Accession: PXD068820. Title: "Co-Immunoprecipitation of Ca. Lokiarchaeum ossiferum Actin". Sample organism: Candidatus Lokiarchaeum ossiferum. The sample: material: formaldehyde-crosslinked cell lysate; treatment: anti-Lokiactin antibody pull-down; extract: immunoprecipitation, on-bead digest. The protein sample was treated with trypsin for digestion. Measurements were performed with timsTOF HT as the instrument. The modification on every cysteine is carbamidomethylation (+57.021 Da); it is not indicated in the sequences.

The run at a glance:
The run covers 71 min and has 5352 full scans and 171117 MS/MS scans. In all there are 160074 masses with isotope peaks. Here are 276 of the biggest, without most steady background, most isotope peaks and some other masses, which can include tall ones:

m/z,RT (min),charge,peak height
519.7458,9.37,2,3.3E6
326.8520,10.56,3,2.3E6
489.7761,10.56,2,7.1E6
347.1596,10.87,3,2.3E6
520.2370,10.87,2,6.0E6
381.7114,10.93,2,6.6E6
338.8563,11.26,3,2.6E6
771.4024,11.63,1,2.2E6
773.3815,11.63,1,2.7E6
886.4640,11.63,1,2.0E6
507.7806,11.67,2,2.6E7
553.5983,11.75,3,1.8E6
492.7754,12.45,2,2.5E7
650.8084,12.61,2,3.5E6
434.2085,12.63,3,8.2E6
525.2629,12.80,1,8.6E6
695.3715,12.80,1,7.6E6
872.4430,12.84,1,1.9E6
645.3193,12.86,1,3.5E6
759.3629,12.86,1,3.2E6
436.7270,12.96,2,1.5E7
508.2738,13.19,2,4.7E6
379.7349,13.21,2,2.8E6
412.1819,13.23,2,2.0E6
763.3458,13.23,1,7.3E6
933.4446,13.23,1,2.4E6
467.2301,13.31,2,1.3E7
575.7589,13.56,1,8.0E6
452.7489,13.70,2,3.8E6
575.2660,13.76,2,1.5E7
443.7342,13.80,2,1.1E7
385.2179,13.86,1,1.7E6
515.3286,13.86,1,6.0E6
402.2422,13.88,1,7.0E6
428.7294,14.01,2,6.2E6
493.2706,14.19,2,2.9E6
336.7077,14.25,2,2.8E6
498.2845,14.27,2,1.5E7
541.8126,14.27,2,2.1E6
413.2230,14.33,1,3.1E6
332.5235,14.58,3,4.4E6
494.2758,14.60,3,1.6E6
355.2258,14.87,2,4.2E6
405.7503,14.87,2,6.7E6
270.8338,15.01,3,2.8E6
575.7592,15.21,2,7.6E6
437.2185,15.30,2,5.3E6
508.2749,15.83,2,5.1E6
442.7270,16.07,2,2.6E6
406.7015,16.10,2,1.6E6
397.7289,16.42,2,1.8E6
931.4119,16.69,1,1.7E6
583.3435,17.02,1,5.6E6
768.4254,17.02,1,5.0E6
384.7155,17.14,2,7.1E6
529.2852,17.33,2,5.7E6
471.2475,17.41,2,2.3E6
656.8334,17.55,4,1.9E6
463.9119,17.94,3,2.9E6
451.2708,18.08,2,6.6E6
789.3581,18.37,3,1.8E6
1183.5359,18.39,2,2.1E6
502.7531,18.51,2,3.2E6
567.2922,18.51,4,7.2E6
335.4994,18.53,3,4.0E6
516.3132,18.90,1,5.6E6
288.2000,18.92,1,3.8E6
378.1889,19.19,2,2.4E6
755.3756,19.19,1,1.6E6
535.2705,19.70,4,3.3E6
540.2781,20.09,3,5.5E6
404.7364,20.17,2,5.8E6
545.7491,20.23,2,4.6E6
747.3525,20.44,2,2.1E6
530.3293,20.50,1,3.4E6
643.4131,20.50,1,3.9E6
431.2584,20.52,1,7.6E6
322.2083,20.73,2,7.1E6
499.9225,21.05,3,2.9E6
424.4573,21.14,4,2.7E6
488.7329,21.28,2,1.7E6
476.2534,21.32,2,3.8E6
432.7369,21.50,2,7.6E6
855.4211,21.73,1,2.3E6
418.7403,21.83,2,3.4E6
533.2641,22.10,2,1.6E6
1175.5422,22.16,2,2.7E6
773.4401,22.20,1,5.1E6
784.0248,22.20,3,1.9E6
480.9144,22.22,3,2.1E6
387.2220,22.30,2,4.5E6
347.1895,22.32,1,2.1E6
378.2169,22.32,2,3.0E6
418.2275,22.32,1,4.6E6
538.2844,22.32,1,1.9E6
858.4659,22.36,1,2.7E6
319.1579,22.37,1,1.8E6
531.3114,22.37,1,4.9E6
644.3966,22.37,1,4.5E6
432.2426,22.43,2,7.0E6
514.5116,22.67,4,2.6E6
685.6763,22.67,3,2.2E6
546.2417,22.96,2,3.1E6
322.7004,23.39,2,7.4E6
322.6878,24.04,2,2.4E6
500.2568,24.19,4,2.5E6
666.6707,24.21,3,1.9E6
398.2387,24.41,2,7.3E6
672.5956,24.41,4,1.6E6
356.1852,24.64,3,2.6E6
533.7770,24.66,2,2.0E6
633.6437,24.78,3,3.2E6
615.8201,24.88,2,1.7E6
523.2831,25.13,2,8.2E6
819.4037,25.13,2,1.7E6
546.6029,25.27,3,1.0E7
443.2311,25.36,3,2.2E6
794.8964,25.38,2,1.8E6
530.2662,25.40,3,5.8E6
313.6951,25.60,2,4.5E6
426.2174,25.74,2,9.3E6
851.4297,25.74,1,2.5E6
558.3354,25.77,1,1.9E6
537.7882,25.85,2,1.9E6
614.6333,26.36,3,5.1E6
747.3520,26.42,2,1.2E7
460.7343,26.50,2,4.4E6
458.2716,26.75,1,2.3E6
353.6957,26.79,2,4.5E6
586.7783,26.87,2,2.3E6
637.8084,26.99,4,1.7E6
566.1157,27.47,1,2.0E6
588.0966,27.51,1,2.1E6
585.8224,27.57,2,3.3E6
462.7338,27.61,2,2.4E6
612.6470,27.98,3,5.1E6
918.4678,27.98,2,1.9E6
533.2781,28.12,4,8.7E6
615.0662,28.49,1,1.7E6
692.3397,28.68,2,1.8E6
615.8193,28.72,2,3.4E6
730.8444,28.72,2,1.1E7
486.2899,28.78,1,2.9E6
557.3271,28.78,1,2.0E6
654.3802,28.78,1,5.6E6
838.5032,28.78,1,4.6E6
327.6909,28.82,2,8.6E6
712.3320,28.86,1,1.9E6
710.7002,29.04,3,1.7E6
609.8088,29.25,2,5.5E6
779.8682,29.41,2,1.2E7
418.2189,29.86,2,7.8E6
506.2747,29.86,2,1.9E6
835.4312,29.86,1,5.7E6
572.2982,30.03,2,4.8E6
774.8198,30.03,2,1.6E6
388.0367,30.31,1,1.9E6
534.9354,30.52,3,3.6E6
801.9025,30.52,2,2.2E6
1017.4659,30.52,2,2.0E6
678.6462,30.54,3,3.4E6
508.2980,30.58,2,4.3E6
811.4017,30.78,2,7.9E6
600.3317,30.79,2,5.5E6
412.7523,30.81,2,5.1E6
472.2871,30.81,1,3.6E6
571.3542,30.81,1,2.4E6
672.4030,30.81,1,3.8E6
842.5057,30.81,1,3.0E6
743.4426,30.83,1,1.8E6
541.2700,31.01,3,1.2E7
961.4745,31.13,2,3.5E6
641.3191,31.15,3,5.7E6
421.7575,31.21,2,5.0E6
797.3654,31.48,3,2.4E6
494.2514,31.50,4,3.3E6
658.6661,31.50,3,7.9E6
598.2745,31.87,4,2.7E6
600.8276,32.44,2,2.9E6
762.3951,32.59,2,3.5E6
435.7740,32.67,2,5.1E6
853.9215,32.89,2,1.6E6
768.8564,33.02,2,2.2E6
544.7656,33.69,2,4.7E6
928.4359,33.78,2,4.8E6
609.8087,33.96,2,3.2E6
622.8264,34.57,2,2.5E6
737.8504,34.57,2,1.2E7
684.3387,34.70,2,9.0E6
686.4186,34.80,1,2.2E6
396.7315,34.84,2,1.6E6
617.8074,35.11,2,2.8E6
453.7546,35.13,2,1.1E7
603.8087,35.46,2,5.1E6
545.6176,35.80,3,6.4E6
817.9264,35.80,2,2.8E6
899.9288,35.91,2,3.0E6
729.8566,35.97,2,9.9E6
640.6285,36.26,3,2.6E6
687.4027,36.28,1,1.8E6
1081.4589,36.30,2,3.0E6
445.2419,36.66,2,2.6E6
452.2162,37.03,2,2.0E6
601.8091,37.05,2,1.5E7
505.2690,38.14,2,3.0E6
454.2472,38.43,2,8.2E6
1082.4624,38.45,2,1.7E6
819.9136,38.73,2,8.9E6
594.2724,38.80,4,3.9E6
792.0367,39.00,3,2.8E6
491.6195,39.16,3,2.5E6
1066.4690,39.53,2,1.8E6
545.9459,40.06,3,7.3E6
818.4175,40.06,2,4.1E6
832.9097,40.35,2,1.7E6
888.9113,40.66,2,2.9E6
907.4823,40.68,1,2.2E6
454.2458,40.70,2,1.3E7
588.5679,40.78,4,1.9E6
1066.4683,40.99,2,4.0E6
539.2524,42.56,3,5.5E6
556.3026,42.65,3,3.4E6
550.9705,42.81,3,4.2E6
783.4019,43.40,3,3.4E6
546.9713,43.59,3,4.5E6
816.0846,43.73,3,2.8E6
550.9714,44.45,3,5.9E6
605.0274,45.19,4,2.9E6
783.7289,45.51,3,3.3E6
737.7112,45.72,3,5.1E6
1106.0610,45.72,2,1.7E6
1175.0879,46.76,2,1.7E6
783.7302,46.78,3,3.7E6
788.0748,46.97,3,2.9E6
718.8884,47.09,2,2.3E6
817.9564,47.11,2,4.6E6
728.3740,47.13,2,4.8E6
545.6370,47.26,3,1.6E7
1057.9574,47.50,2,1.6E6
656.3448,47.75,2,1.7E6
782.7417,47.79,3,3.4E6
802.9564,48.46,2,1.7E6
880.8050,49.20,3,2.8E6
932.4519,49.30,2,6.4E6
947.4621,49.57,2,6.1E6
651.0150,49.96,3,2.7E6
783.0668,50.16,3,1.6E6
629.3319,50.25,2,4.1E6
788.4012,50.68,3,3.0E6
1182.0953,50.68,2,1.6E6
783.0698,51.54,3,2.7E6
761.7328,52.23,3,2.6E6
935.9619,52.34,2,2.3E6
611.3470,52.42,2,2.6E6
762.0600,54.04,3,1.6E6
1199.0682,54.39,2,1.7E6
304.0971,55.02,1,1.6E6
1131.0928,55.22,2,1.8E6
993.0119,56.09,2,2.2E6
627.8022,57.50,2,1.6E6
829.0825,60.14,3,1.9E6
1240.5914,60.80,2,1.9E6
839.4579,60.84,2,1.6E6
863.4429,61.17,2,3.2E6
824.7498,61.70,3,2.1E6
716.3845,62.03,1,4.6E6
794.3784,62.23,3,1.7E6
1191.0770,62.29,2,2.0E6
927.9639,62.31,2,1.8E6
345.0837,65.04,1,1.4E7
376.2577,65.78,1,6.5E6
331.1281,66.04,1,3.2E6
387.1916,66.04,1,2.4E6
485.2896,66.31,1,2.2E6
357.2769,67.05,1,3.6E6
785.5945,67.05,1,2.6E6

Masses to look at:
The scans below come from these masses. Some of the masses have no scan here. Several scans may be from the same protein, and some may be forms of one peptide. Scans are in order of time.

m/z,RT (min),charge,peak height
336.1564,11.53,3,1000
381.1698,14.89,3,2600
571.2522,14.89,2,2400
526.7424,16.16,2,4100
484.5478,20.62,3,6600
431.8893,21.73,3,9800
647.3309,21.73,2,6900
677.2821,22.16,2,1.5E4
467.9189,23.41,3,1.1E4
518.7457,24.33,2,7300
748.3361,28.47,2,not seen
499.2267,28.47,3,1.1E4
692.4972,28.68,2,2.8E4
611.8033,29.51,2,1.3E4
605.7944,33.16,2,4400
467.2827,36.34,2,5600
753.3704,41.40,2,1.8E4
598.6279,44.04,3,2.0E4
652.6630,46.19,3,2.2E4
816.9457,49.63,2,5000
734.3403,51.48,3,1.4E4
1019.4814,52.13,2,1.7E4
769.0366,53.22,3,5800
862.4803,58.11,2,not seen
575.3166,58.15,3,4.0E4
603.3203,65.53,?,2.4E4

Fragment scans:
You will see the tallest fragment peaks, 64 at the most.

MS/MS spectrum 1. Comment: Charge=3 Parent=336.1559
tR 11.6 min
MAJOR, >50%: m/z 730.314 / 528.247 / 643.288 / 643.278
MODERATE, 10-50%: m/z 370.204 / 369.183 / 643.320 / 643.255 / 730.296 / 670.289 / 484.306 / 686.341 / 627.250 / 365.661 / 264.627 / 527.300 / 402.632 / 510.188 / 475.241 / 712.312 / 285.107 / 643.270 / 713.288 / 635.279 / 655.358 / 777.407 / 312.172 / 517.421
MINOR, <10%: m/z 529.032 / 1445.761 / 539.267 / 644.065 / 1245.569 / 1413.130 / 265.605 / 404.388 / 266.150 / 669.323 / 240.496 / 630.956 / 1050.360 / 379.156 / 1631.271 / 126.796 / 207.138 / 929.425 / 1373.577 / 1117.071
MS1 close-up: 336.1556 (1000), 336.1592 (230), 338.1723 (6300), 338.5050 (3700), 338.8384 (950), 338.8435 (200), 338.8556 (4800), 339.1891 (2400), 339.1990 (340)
Assignments:
- 312.172: y2+ +HR
- 528.247: y4+ +SE
- 264.627: y4++
- 643.278: y5+ +D
- 730.314: y6+ +S
- 365.661: y6++
- 712.312: y6-H2O+
- 713.288: y6-NH3+
Best hit: IYSDSEHR - 95%

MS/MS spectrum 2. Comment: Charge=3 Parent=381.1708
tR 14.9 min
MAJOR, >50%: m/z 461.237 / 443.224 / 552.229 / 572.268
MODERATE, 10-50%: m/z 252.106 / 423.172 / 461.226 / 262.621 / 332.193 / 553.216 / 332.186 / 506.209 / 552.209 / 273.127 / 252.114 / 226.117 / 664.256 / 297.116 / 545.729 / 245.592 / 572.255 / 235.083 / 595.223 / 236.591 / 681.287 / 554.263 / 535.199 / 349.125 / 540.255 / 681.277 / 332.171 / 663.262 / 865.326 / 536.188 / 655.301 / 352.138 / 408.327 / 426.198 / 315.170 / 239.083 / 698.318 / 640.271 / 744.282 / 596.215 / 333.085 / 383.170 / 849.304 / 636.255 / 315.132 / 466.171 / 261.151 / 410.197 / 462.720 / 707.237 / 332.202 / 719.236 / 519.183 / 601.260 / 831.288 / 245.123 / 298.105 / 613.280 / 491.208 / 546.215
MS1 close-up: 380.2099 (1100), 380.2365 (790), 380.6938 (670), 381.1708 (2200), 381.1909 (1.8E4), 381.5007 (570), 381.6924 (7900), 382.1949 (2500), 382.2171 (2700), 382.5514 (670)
Assignments:
- 261.151: y2+ +NK
- 332.193: y3+ +A
- 461.237: y4+ +E
- 252.106: b2+ +NH
- 552.229: b4+ +NW
- 681.277: b5+ +E
- 315.170: y3-NH3+
- 443.224: y4-H2O+
- 572.268: y5-H2O+
- 235.083: b2-NH3+
- 349.125: b3-NH3+
- 535.199: b4-NH3+
- 663.262: b5-H2O+
- 664.256: b5-NH3+
- 297.116: int(EAN-H2O)
- 315.132: int(EAN)
Best hit: NHNWEEANK - 99%

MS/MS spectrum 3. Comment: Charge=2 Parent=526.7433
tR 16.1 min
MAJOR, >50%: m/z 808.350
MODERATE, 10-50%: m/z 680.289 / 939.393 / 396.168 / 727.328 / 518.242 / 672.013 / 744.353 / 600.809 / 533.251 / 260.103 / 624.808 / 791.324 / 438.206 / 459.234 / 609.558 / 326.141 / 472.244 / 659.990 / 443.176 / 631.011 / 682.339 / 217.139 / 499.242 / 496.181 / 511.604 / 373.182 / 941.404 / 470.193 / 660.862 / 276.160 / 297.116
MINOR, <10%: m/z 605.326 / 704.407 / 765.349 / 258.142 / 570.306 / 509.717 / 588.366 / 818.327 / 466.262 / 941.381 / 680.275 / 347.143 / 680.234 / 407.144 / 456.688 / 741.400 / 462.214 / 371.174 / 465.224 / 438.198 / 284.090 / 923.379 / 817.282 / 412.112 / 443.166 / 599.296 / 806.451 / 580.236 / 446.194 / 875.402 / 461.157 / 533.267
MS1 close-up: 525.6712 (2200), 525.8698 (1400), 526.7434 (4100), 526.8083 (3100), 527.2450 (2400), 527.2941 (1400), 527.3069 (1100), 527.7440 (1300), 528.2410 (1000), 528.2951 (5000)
Assignments:
- 276.160: y2+ +EK
- 462.214: y4+ +GE
- 533.251: y5+ +A
- 680.289: y6+ +M(+15.99)
- 808.350: y7+ +Q
- 939.393: y8+ +M
- 470.193: y8++
- 258.142: y2-H2O+
- 744.353: y7-CH4SO+
- 791.324: y7-NH3+
- 396.168: y7-NH3++
- 438.198: y8-CH4SO++
- 217.139: a2+
Best hit: LMQM(+15.99)AGEEK - 99%

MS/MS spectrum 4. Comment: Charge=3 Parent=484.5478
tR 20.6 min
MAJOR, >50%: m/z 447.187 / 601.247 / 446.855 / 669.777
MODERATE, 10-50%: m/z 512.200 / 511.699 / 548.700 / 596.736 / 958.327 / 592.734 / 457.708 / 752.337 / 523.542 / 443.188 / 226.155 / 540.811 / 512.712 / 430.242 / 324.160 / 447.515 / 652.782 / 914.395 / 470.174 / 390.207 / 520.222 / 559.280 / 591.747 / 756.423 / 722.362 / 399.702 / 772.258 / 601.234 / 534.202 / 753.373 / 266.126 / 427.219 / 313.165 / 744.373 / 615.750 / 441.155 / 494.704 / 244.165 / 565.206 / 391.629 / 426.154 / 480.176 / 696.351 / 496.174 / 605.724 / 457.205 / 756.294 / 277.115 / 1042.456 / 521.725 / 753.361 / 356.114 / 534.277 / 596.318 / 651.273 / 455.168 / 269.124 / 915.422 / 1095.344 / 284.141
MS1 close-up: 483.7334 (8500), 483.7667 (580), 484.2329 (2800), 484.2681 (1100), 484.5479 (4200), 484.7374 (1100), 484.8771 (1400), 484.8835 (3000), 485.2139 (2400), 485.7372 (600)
Assignments:
- 244.165: y2+ +PK
- 430.242: y3+ +W
- 559.280: y4+ +E
- 696.351: y5+ +H
- 753.373: y6+ +G
- 457.205: y7++ +C
- 601.247: y10++ +CGA
- 669.777: y11++ +H
- 446.855: y11+++
- 756.294: b7+
- 447.187: b8++ +H
- 511.699: b9++ +E
- 226.155: y2-H2O+
- 512.712: y9-NH3++
- 592.734: y10-NH3++
- 426.154: int(HCGA)
- 512.200: b9++ isotope
Best hit: IHCGACGHEWPK - 99%

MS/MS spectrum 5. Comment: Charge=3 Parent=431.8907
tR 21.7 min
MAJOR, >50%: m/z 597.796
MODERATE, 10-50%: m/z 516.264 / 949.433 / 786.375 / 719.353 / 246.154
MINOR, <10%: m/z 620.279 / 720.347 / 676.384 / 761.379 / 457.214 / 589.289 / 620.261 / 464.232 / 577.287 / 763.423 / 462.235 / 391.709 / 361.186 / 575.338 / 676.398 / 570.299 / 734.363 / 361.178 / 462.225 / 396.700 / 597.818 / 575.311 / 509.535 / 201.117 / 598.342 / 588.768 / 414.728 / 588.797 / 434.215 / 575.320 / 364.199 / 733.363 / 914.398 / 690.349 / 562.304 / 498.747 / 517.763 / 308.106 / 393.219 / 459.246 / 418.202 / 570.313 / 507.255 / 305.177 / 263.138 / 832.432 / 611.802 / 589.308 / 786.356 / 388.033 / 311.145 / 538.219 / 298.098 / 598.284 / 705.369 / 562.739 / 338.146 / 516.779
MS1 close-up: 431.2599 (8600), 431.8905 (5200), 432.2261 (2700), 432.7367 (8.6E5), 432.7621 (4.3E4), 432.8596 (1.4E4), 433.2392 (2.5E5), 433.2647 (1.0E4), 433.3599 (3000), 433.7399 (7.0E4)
Assignments:
- 246.154: y2+ +AR
- 361.186: y3+ +D
- 462.235: y4+ +T
- 575.311: y5+ +I
- 690.349: y6+ +D
- 761.379: y7+ +A
- 459.246: y8++ +R
- 516.264: y9++ +N
- 597.796: y10++ +Y
- 263.138: b2+ +VY
- 719.353: b6+
- 832.432: b7+ +I
- 507.255: y9-H2O++
- 588.797: y10-H2O++
- 589.289: y10-NH3++
- 434.215: int(YNR)
- 457.214: int(NRAD)
Best hit: VYNRADITDAR - 99%

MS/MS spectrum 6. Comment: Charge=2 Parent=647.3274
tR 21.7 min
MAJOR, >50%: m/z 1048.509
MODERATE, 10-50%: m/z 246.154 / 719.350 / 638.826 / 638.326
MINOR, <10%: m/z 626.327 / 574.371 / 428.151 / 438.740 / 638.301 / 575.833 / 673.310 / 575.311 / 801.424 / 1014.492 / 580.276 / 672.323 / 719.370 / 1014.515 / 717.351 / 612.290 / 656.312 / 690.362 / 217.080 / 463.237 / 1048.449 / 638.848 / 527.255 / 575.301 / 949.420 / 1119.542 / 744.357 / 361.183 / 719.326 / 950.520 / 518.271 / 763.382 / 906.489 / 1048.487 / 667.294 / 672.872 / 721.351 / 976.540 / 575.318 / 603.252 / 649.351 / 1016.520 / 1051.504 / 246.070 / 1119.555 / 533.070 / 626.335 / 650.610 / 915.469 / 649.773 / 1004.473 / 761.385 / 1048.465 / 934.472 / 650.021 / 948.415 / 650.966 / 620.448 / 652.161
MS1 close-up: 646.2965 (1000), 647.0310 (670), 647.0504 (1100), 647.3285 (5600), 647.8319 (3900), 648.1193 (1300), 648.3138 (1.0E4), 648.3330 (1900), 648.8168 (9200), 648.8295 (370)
The same neutral mass as scan 5, at another charge and at about the same time. The peaks in common include that scan's b6+, y2+, y3+, y5+ and y7+.
Assignments:
- 246.154: y2+ +AR
- 361.183: y3+ +D
- 575.318: y5+ +IT
- 761.385: y7+ +AD
- 719.350: b6+
- 1048.509: b9+ +ITD
- 1119.542: b10+ +A
- 672.323: y6-H2O+
- 673.310: y6-NH3+
- 744.357: y7-NH3+
- 1014.492: y9-NH3+
- 915.469: b8-H2O+
- 638.326: parent-H2O++
- 638.826: parent-NH3++
Best hit: VYNRADITDAR - 95%

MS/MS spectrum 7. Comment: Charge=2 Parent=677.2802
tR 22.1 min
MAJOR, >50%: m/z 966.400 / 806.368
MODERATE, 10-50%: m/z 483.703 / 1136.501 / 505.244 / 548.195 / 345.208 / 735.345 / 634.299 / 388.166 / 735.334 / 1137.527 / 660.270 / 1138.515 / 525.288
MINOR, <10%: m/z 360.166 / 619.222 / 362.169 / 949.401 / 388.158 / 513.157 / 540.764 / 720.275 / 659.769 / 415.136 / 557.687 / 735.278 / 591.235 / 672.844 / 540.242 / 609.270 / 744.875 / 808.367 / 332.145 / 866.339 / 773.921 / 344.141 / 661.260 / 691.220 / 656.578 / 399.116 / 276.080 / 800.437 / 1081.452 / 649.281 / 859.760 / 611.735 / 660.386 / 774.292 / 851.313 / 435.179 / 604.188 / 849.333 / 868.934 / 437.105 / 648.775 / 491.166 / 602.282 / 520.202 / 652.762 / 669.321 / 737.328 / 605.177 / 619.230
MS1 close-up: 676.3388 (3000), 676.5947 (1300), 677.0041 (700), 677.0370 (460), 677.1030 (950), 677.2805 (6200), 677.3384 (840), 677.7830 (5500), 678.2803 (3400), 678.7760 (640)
Assignments:
- 345.208: y3+ +PTK
- 505.244: y4+ +C
- 634.299: y5+ +E
- 735.334: y6+ +T
- 806.368: y7+ +A
- 966.400: y8+ +C
- 483.703: y8++
- 540.242: y9++ +I
- 1136.501: y10+ +G
- 648.775: y11++ +C
- 388.166: b4+
- 548.195: b5+ +C
- 619.230: b6+ +A
- 720.275: b7+ +T
- 849.333: b8+ +E
- 520.202: a5+
- 591.235: a6+
- 649.281: y11++ isotope
Best hit: GCGICATECPTK - 99%

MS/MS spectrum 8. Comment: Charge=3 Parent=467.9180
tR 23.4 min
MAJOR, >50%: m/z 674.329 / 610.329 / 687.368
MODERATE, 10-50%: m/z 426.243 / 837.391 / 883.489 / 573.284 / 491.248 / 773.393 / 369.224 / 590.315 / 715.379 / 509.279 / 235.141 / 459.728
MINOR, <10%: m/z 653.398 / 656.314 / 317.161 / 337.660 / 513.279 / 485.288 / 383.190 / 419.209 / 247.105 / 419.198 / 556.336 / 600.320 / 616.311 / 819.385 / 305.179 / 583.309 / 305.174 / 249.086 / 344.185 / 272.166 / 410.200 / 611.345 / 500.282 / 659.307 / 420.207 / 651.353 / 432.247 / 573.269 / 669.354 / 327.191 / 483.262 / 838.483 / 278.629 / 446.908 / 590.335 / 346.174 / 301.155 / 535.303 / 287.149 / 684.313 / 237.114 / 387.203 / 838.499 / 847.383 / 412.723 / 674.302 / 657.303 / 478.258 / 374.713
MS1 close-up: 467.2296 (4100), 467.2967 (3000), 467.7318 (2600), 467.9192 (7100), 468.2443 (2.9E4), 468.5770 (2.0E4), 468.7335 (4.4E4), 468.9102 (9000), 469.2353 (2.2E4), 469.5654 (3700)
Assignments:
- 305.179: y3+ +TGK
- 420.207: y4+ +D
- 491.248: y5+ +A
- 590.315: y6+ +V
- 687.368: y7+ +P
- 344.185: y7++
- 883.489: y9+ +PV
- 600.320: y12++ +MGK
- 616.311: b6+
- 715.379: b7+ +V
- 573.284: y6-NH3+
- 287.149: y6-NH3++
- 669.354: y7-H2O+
- 483.262: b10-NH3++
- 317.161: int(MGK)
- 383.190: int(PVAD)
Best hit: TTMGKPVPVADTGK - 99%
Looks chimeric with: VYTM(+15.99)GPPR, 2+, precursor 468.73. Ions: y3+ 369.224, y4+ 426.243, y6+ 674.329, y7+ 837.391

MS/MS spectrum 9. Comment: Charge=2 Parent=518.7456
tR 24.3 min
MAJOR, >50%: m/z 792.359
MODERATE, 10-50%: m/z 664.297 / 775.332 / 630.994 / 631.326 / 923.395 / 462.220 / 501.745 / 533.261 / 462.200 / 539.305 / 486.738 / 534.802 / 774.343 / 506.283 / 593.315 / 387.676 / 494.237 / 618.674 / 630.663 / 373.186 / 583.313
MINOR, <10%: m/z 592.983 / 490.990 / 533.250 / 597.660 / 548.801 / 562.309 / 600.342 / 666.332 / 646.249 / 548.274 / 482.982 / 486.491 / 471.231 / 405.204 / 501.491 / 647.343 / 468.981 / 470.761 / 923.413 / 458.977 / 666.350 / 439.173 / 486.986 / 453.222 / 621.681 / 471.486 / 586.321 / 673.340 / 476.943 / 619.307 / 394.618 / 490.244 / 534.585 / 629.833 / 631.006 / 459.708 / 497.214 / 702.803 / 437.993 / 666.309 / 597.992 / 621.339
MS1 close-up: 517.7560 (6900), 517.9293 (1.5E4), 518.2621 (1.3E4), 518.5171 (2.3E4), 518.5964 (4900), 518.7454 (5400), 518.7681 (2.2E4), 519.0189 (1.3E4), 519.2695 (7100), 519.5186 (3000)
Compared with scan 3, this peptide measures about 16.00 Da lighter. Recurring here: that scan's y4+ and y5+. Shifted by that mass, divided by the ion's charge: that scan's y6+ to 664.297, y7+ to 792.359, y8+ to 923.395, y8++ to 462.200.
Assignments:
- 405.204: y3+ +EEK
- 462.220: y4+ +G
- 533.261: y5+ +A
- 664.297: y6+ +M
- 792.359: y7+ +Q
- 923.395: y8+ +M
- 462.200: y8++
- 373.186: b3+ +LMQ
- 774.343: y7-H2O+
- 775.332: y7-NH3+
- 387.676: y7-H2O++
Best hit: LMQMAGEEK - 99%

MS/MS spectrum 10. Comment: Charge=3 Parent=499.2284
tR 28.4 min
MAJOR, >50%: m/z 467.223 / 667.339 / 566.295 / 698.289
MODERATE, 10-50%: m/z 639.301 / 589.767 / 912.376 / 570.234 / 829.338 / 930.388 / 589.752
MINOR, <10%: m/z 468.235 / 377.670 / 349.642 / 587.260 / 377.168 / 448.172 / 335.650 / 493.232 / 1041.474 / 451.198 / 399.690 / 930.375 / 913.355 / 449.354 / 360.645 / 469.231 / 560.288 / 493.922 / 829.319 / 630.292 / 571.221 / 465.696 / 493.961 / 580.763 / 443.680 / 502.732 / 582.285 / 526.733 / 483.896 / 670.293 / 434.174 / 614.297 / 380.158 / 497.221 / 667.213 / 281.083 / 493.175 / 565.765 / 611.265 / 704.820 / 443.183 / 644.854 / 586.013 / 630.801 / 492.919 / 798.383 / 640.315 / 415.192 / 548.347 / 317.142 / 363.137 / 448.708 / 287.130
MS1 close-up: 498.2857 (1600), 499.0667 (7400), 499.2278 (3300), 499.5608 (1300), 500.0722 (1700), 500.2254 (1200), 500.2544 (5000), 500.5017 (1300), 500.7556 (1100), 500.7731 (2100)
Assignments:
- 467.223: y3+ +YER
- 566.295: y4+ +V
- 667.339: y5+ +T
- 798.383: y6+ +M
- 399.690: y6++
- 1041.474: y8+ +DQ
- 589.767: y9++ +H
- 639.301: y10++ +V
- 704.820: y11++ +M
- 570.234: b5+
- 698.289: b6+ +Q
- 829.338: b7+ +M
- 930.375: b8+ +T
- 465.696: b8++
- 287.130: y2-NH3+
- 580.763: y9-H2O++
- 630.292: y10-H2O++
- 912.376: b8-H2O+
- 913.355: b8-NH3+
- 493.232: parent-H2O+++
Best hit: SMVHDQMTVYER - 99%

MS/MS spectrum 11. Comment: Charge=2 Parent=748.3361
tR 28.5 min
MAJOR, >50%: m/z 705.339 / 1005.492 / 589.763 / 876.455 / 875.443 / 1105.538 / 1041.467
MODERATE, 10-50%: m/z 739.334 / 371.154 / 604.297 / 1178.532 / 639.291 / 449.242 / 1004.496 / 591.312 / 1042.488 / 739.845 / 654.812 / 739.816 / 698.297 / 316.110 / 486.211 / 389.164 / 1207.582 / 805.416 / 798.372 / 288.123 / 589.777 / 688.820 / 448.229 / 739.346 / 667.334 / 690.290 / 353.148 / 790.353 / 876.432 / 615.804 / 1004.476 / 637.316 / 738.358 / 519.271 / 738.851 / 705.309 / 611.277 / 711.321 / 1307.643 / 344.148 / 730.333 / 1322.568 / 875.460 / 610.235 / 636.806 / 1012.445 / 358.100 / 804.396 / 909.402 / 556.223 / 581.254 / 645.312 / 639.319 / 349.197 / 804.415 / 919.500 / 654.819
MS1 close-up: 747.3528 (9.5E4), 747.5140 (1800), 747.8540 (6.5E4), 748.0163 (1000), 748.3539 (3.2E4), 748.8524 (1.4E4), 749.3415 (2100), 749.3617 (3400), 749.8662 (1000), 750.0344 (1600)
Same neutral mass as scan 10, in a different charge state and at about the same time. Shared peaks include scan 10's b6+, y5+, y6+, y8+, y9++ and y10++.
Assignments:
- 667.334: y5+
- 798.372: y6+ +M
- 1041.467: y8+ +DQ
- 1178.532: y9+ +H
- 589.763: y9++
- 639.291: y10++ +V
- 698.297: b6+
- 909.402: y7-NH3+
- 581.254: y9-NH3++
- 739.334: parent-H2O++
- 739.816: parent-NH3++
Best hit: SMVHDQMTVYER - 90%
Looks chimeric with: GETTTEAVDAATAEK, 2+, precursor 747.35. Ions: b4+ 389.164, y5+ 519.271, b7+ 690.290, y7+ 705.339, y9+ 875.443, y11+ 1105.538

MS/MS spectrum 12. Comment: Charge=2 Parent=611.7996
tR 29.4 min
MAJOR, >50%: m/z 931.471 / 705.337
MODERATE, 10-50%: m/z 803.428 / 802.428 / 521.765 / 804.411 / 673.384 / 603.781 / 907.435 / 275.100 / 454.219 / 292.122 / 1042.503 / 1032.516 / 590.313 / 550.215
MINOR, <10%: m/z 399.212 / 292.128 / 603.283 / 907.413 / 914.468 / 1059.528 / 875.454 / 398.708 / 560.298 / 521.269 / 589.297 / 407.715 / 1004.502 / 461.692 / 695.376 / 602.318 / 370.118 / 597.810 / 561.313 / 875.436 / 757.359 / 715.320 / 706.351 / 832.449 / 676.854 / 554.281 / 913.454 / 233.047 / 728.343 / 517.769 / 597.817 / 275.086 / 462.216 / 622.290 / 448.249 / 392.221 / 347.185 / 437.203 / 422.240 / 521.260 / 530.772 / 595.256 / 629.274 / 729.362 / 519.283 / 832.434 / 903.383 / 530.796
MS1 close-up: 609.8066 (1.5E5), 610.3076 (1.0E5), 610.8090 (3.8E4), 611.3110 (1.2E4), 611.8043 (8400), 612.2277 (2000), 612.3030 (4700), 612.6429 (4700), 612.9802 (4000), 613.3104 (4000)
Assignments:
- 560.298: y6+
- 673.384: y7+ +L
- 802.428: y8+ +E
- 931.471: y9+ +E
- 1059.528: y10+ +Q
- 292.128: b2+ +YQ
- 550.215: b4+ +EE
- 913.454: y9-H2O+
- 1042.503: y10-NH3+
- 521.260: y10-H2O++
- 275.100: b2-NH3+
- 603.283: parent-NH3++
Best hit: YQEELDAAVGK - 99%
Looks chimeric with: TLKGETTTEAVDAATAEK, 3+, precursor 612.65. Ions: y6+ 590.313, y7+ 705.337, y8+ 804.411, b8+ 832.434, b10+ 1032.516

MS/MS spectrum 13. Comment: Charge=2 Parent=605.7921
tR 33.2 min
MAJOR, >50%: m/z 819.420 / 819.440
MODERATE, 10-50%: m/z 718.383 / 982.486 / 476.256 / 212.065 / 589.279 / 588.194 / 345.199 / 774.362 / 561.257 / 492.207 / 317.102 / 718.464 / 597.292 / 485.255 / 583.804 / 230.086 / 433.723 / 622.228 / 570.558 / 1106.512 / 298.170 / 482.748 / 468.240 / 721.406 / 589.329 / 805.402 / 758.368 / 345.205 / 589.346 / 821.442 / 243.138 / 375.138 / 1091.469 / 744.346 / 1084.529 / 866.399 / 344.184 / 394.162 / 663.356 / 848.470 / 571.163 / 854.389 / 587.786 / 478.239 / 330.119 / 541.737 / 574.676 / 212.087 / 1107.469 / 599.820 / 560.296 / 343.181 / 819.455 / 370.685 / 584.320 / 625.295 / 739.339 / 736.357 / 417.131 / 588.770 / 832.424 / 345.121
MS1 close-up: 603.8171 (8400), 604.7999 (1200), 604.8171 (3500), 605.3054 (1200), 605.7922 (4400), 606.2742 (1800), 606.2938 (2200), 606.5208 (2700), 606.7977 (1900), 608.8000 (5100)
Assignments:
- 476.256: y4+
- 589.346: y5+ +I
- 718.383: y6+ +E
- 819.420: y7+ +T
- 982.486: y8+ +Y
- 482.748: y8-H2O++
- 212.065: b2-NH3+
- 344.184: int(TEI)
- 394.162: int(YTE)
Best hit: NNYTEIMTPK - 99%

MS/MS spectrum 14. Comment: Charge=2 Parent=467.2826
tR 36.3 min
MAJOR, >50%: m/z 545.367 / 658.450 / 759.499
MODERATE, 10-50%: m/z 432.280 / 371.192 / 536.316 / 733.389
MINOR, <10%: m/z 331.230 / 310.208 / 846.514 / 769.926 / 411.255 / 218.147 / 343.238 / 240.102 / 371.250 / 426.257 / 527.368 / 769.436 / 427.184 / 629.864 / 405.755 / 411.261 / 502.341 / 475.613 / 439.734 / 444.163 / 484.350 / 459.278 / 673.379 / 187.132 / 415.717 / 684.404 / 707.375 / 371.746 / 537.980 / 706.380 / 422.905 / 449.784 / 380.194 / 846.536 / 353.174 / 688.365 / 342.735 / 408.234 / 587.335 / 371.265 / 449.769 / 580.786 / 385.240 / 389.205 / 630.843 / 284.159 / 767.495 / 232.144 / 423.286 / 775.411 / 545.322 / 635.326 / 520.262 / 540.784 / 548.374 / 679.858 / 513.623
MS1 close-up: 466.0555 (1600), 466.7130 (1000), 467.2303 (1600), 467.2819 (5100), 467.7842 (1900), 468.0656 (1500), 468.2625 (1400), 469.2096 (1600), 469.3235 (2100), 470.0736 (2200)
Assignments:
- 218.147: y2+ +AK
- 331.230: y3+ +L
- 432.280: y4+ +T
- 545.367: y5+ +I
- 658.450: y6+ +L
- 759.499: y7+ +T
- 846.536: y8+ +S
- 389.205: b4+
- 371.250: y7-H2O++
- 371.746: y7-NH3++
- 371.192: b4-H2O+
- 769.436: b8-H2O+
Best hit: SSTLITLAK - 99%

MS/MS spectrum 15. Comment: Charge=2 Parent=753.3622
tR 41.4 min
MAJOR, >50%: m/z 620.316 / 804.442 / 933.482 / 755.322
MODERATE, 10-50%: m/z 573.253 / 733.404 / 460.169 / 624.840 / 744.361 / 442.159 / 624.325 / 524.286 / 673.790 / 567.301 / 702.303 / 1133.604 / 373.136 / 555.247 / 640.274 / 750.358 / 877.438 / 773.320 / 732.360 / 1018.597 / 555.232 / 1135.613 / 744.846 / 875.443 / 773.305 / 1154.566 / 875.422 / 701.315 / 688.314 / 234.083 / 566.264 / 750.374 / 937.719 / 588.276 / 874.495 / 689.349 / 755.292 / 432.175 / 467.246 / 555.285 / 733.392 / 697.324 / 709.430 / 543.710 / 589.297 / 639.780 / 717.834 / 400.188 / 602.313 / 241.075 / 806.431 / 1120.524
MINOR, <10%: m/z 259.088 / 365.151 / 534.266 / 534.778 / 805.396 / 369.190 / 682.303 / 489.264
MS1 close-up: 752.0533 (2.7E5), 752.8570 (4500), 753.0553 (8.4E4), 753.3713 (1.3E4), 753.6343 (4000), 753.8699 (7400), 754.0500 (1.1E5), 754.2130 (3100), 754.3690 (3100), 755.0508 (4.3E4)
Assignments:
- 620.316: y5+
- 733.404: y6+ +L
- 804.442: y7+ +A
- 933.482: y8+ +E
- 467.246: y8++
- 1133.604: y10+ +SL
- 567.301: y10++
- 624.325: y11++ +N
- 373.136: b3+ +(+42.01)-SEN
- 460.169: b4+ +S
- 573.253: b5+ +L
- 702.303: b6+ +E
- 602.313: y5-H2O+
- 442.159: b4-H2O+
- 555.247: b5-H2O+
- 755.322: b7-H2O+
- 432.175: a4+
- 744.361: parent-H2O++
- 744.846: parent-NH3++
Best hit: (+42.01)-SENSLEALGEMRK - 99%

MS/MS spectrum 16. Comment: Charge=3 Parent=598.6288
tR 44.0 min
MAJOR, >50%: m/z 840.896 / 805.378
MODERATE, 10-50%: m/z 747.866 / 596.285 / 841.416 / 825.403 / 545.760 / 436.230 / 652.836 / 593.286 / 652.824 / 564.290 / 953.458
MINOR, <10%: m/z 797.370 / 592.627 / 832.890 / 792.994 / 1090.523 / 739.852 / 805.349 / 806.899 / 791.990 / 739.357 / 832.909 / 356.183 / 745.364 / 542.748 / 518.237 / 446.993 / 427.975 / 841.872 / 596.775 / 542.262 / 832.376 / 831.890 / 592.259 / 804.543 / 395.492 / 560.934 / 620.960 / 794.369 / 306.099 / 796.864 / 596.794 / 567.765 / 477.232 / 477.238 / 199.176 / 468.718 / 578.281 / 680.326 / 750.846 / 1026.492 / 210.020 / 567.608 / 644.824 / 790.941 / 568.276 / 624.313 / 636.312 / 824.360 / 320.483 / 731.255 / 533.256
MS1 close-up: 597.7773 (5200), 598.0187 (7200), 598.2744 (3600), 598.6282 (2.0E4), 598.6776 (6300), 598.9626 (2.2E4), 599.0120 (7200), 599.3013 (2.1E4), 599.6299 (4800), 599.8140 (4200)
Assignments: -
Best hit: no peptide assigned

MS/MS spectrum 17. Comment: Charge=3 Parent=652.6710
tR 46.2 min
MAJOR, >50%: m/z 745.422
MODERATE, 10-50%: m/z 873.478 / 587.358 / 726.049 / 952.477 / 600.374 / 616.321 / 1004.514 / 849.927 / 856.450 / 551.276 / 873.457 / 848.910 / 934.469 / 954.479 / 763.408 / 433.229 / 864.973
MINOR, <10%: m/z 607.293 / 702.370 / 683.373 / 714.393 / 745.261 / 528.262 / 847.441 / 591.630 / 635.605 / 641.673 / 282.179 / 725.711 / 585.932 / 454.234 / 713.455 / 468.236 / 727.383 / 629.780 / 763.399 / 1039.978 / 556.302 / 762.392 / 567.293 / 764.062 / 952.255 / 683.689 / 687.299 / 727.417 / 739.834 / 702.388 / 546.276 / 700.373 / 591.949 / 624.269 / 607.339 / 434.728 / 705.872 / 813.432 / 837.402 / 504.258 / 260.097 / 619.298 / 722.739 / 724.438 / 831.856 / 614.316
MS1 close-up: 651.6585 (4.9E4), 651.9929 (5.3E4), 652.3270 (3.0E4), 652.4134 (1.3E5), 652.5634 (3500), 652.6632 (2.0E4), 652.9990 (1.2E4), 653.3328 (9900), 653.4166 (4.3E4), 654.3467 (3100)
Assignments:
- 587.358: y5+
- 745.422: y7+ +GT
- 873.478: y8+ +Q
- 1004.514: y9+ +M
- 546.276: y10++ +S
- 849.927: y15++
- 702.388: b6+
- 433.229: b7++ +Y
- 952.477: b8+ +S
- 727.417: y7-H2O+
- 856.450: y8-NH3+
- 619.298: y11-NH3++
- 847.441: b7-H2O+
- 934.469: b8-H2O+
- 468.236: b8-NH3++
- 282.179: int(PAL)
Best hit: EKPALYYSMQGTPVFPK - 90%

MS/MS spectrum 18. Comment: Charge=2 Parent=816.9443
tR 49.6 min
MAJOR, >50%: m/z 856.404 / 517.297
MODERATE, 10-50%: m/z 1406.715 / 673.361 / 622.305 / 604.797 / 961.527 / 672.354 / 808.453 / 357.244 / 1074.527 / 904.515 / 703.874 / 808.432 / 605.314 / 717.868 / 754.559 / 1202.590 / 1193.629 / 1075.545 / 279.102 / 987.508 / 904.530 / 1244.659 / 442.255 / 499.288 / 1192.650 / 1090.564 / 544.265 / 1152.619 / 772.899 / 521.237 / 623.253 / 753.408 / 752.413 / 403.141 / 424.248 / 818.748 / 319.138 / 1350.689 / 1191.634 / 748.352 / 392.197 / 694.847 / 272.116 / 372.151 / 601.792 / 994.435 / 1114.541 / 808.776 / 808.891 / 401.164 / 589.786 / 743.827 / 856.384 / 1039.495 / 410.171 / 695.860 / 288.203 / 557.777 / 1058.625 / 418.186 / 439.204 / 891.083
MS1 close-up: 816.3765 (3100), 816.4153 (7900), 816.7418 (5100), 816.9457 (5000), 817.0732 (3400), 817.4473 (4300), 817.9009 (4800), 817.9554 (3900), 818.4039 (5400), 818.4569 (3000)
Assignments:
- 357.244: y3+ +PIK
- 904.515: y8+
- 961.527: y9+ +G
- 1090.564: y10+ +E
- 1191.634: y11+ +T
- 1406.715: y14+ +GSA
- 703.874: y14++
- 672.354: b7+
- 1244.659: y12-H2O+
- 694.847: y14-H2O++
- 424.248: b5-H2O+
- 808.432: parent-NH3++
Best hit: IIGSATEGGTELFPIK - 90%

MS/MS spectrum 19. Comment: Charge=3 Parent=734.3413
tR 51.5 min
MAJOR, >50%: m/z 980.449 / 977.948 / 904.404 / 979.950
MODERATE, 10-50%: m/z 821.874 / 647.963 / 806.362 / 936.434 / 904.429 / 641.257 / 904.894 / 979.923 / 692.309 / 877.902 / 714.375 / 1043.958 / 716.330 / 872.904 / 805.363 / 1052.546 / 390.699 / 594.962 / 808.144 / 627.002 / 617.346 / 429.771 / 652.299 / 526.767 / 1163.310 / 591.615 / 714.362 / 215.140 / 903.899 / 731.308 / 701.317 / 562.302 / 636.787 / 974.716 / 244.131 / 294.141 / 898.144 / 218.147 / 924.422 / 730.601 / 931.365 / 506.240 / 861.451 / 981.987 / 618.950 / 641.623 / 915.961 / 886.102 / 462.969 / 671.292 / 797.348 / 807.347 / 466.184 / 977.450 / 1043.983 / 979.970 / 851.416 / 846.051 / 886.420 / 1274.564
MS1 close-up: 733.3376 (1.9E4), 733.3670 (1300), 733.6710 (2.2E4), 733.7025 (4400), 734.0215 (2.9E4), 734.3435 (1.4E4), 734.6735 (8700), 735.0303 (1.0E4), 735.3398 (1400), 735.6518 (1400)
Assignments:
- 931.365: y7+
- 466.184: y7++
- 636.787: y10++ +DII
- 821.874: y13++ +EIQ
- 936.434: y15++ +TQ
- 979.950: y16++ +S
- 692.309: y11-NH3++
- 671.292: b6-NH3+
- 215.140: a2+
- 980.449: y16++ isotope
Best hit: ELSTQEIQDIINDCTHER - 90%

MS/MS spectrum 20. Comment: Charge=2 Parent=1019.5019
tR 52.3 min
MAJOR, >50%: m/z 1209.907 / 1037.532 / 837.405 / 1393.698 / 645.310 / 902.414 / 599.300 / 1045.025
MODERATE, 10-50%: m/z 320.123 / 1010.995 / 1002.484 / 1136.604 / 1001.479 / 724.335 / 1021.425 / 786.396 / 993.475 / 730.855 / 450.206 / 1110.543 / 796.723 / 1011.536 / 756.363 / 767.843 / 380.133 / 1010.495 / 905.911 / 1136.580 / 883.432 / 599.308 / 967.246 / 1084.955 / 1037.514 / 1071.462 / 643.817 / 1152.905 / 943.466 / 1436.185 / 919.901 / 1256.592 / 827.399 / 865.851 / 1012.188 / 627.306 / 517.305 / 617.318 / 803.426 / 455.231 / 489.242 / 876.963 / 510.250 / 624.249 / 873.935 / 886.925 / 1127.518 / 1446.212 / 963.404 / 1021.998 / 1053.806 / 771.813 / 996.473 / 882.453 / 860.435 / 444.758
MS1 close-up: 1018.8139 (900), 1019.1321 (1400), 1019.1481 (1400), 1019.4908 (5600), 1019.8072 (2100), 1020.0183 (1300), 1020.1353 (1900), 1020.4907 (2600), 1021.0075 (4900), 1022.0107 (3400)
Assignments:
- 724.335: y6+
- 837.405: y7+ +L
- 1037.532: y9+ +SL
- 1136.604: y10+ +V
- 1393.698: y12+ +QE
- 645.310: b6+
- 902.414: b8+ +QE
- 1001.479: b9+ +V
- 627.306: b6-H2O+
- 617.318: a6+
- 1010.495: parent-H2O++
- 1010.995: parent-NH3++
- 1002.484: b9+ isotope
Best hit: IDETSVQEVSLLNDFNSK - 90%

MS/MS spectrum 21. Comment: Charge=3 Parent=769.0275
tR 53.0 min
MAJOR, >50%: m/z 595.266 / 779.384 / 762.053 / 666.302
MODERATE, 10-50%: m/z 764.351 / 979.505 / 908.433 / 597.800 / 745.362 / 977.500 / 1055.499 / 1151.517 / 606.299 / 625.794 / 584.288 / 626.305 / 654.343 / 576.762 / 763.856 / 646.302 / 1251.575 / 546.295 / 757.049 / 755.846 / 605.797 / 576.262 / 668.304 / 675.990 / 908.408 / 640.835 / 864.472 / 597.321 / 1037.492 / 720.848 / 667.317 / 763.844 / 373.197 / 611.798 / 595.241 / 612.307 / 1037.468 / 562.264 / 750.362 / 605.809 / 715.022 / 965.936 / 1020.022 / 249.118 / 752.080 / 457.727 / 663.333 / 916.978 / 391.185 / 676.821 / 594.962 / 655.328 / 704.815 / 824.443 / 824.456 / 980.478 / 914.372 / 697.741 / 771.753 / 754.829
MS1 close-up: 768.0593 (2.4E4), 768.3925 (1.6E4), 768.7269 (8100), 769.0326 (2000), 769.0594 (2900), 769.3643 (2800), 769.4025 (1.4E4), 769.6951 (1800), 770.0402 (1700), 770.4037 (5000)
Assignments:
- 595.266: y4+
- 666.302: y5+ +A
- 779.384: y6+ +I
- 1055.499: y8+ +FE
- 646.302: b5+
- 745.362: b6+ +V
- 908.433: b7+ +Y
- 1037.468: b8+ +E
- 1151.517: b9+ +N
- 576.262: b9++
- 625.794: b10++ +V
- 763.856: b12++ +FE
- 1037.492: y8-H2O+
- 1251.575: y10-NH3+
- 626.305: y10-NH3++
- 576.762: b9++ isotope
Best hit: ERLCSVYENVFEIAPCYR - 99%

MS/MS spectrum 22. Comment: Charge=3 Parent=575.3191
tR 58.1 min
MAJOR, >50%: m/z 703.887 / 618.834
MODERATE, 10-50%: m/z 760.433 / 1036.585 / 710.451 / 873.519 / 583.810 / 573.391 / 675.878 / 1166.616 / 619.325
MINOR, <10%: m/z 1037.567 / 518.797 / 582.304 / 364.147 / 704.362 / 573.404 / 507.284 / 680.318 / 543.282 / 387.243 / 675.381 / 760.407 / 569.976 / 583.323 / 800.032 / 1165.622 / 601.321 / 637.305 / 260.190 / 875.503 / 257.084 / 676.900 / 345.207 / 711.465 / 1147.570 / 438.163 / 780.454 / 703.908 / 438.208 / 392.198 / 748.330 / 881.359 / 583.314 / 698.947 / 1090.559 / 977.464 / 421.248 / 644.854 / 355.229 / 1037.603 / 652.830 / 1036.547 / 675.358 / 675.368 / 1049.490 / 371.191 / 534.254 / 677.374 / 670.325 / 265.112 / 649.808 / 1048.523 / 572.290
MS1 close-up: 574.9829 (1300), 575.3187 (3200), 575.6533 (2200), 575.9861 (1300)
Assignments:
- 573.391: y5+
- 710.451: y6+ +H
- 873.519: y7+ +Y
- 1036.585: y8+ +Y
- 518.797: y8++
- 1165.622: y9+ +E
- 583.314: y9++
- 618.834: y10++ +A
- 675.381: y11++ +L
- 703.887: y12++ +G
- 760.433: y13++ +L
- 364.147: int(AEY)
- 371.191: int(GLAE)
Best hit: GFLGLAEYYHTIVLK - 99%

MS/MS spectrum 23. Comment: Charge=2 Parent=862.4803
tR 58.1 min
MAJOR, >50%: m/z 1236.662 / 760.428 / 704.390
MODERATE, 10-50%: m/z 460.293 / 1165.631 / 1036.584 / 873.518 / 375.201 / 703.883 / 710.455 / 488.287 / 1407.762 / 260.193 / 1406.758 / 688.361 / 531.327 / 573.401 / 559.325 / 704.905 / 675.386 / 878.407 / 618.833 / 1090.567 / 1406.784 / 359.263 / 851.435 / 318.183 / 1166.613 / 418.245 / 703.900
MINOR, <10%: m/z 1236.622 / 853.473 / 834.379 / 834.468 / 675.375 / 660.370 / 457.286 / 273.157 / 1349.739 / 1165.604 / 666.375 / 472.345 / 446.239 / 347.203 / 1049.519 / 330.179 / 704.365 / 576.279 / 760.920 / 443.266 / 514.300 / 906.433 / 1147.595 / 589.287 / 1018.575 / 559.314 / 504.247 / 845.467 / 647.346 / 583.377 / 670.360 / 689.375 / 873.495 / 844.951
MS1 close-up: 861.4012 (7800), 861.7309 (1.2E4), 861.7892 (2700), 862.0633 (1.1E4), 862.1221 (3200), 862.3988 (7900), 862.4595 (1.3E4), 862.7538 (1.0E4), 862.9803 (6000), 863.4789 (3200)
Same neutral mass as scan 22, in a different charge state and at about the same time. Recurring here: that scan's y6+, y7+, y8+, y9+, y10++, y11++, y12++ and y13++.
Assignments:
- 260.193: y2+ +LK
- 359.263: y3+ +V
- 472.345: y4+ +I
- 573.401: y5+ +T
- 710.455: y6+ +H
- 873.518: y7+ +Y
- 1036.584: y8+ +Y
- 1165.631: y9+ +E
- 1236.662: y10+ +A
- 618.833: y10++
- 1349.739: y11+ +L
- 675.375: y11++
- 1406.758: y12+ +G
- 703.883: y12++
- 760.428: y13++ +L
- 318.183: b3+ +GFL
- 375.201: b4+ +G
- 488.287: b5+ +L
- 559.325: b6+ +A
- 688.361: b7+ +E
- 851.435: b8+ +Y
- 576.279: b10++ +YH
- 1018.575: y8-H2O+
- 1147.595: y9-H2O+
- 666.375: y11-H2O++
- 670.360: b7-H2O+
- 460.293: a5+
- 531.327: a6+
- 660.370: a7+
- 853.473: parent-H2O++
- 1407.762: y12+ isotope
Best hit: GFLGLAEYYHTIVLK - 99%

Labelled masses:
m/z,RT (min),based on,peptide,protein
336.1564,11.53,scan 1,IYSDSEHR,AMP phosphorylase (A0ABY6I0V2)
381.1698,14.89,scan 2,NHNWEEANK,Tetratricopeptide repeat protein (A0ABY6HSM3)
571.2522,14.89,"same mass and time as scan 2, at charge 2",NHNWEEANK,Tetratricopeptide repeat protein (A0ABY6HSM3)
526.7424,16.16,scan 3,LMQM(+15.99)AGEEK,Tetratricopeptide repeat protein (A0ABY6HSM3)
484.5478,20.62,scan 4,IHCGACGHEWPK,Uncharacterized protein (A0ABY6HW60)
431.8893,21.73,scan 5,VYNRADITDAR,Uncharacterized protein (A0ABY6HL61)
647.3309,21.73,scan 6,VYNRADITDAR,Uncharacterized protein (A0ABY6HL61)
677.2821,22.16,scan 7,GCGICATECPTK,4Fe-4S ferredoxin-type domain-containing protein (A0ABY6HR70)
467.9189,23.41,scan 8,TTMGKPVPVADTGK,50S ribosomal protein L1 (A0ABY6HWL4)
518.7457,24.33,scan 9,LMQMAGEEK,Tetratricopeptide repeat protein (A0ABY6HSM3)
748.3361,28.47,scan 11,SMVHDQMTVYER,Tetratricopeptide repeat protein (A0ABY6HSM3)
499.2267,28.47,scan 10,SMVHDQMTVYER,Tetratricopeptide repeat protein (A0ABY6HSM3)
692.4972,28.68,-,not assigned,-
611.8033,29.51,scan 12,YQEELDAAVGK,Tetratricopeptide repeat protein (A0ABY6HSM3)
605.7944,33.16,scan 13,NNYTEIMTPK,aspS
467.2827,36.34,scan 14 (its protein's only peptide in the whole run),SSTLITLAK,Transcription regulator AsnC/Lrp ligand binding domain-containing protein (A0ABY6HZC5) (rests on one peptide)
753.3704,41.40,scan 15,(+42.01)-SENSLEALGEMRK,aspS
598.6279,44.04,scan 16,not assigned,-
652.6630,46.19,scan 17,EKPALYYSMQGTPVFPK,Uncharacterized protein (A0ABY6HW60)
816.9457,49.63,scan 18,IIGSATEGGTELFPIK,aspS
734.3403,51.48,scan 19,ELSTQEIQDIINDCTHER,AMP phosphorylase (A0ABY6I0V2)
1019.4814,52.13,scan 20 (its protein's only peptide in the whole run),IDETSVQEVSLLNDFNSK,N-acetyltransferase domain-containing protein (A0ABY6HRS0) (rests on one peptide)
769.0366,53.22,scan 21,ERLCSVYENVFEIAPCYR,aspS
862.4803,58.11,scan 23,GFLGLAEYYHTIVLK,Uncharacterized protein (A0ABY6HL61)
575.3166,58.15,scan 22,GFLGLAEYYHTIVLK,Uncharacterized protein (A0ABY6HL61)
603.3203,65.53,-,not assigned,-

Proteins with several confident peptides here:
- Scans 1 and 19: 2 peptides of AMP phosphorylase (NEF87_004614, A0ABY6I0V2). These scans cover residues 111-128 and 481-488 of its 512 residues.
- Scans 2, 3, 9, 10, 11 and 12: 4 peptides of Tetratricopeptide repeat protein (NEF87_002794, A0ABY6HSM3). These scans cover residues 38-46, 51-61, 133-141 and 161-172 of its 445 residues.
- Scans 4 and 17: 2 peptides of Uncharacterized protein (NEF87_003868, A0ABY6HW60). These scans cover residues 26-42 and 44-55 of its 57 residues.
- Scans 5, 6, 22 and 23: 2 peptides of Uncharacterized protein (NEF87_000420, A0ABY6HL61). These scans cover residues 27-37 and 55-69 of its 88 residues.
- Scans 13, 15, 18 and 21: 4 peptides of Aspartate--tRNA(Asp/Asn) ligase (aspS, A0ABY6HXL3). These scans cover residues 2-14, 165-190 and 207-224 of its 445 residues.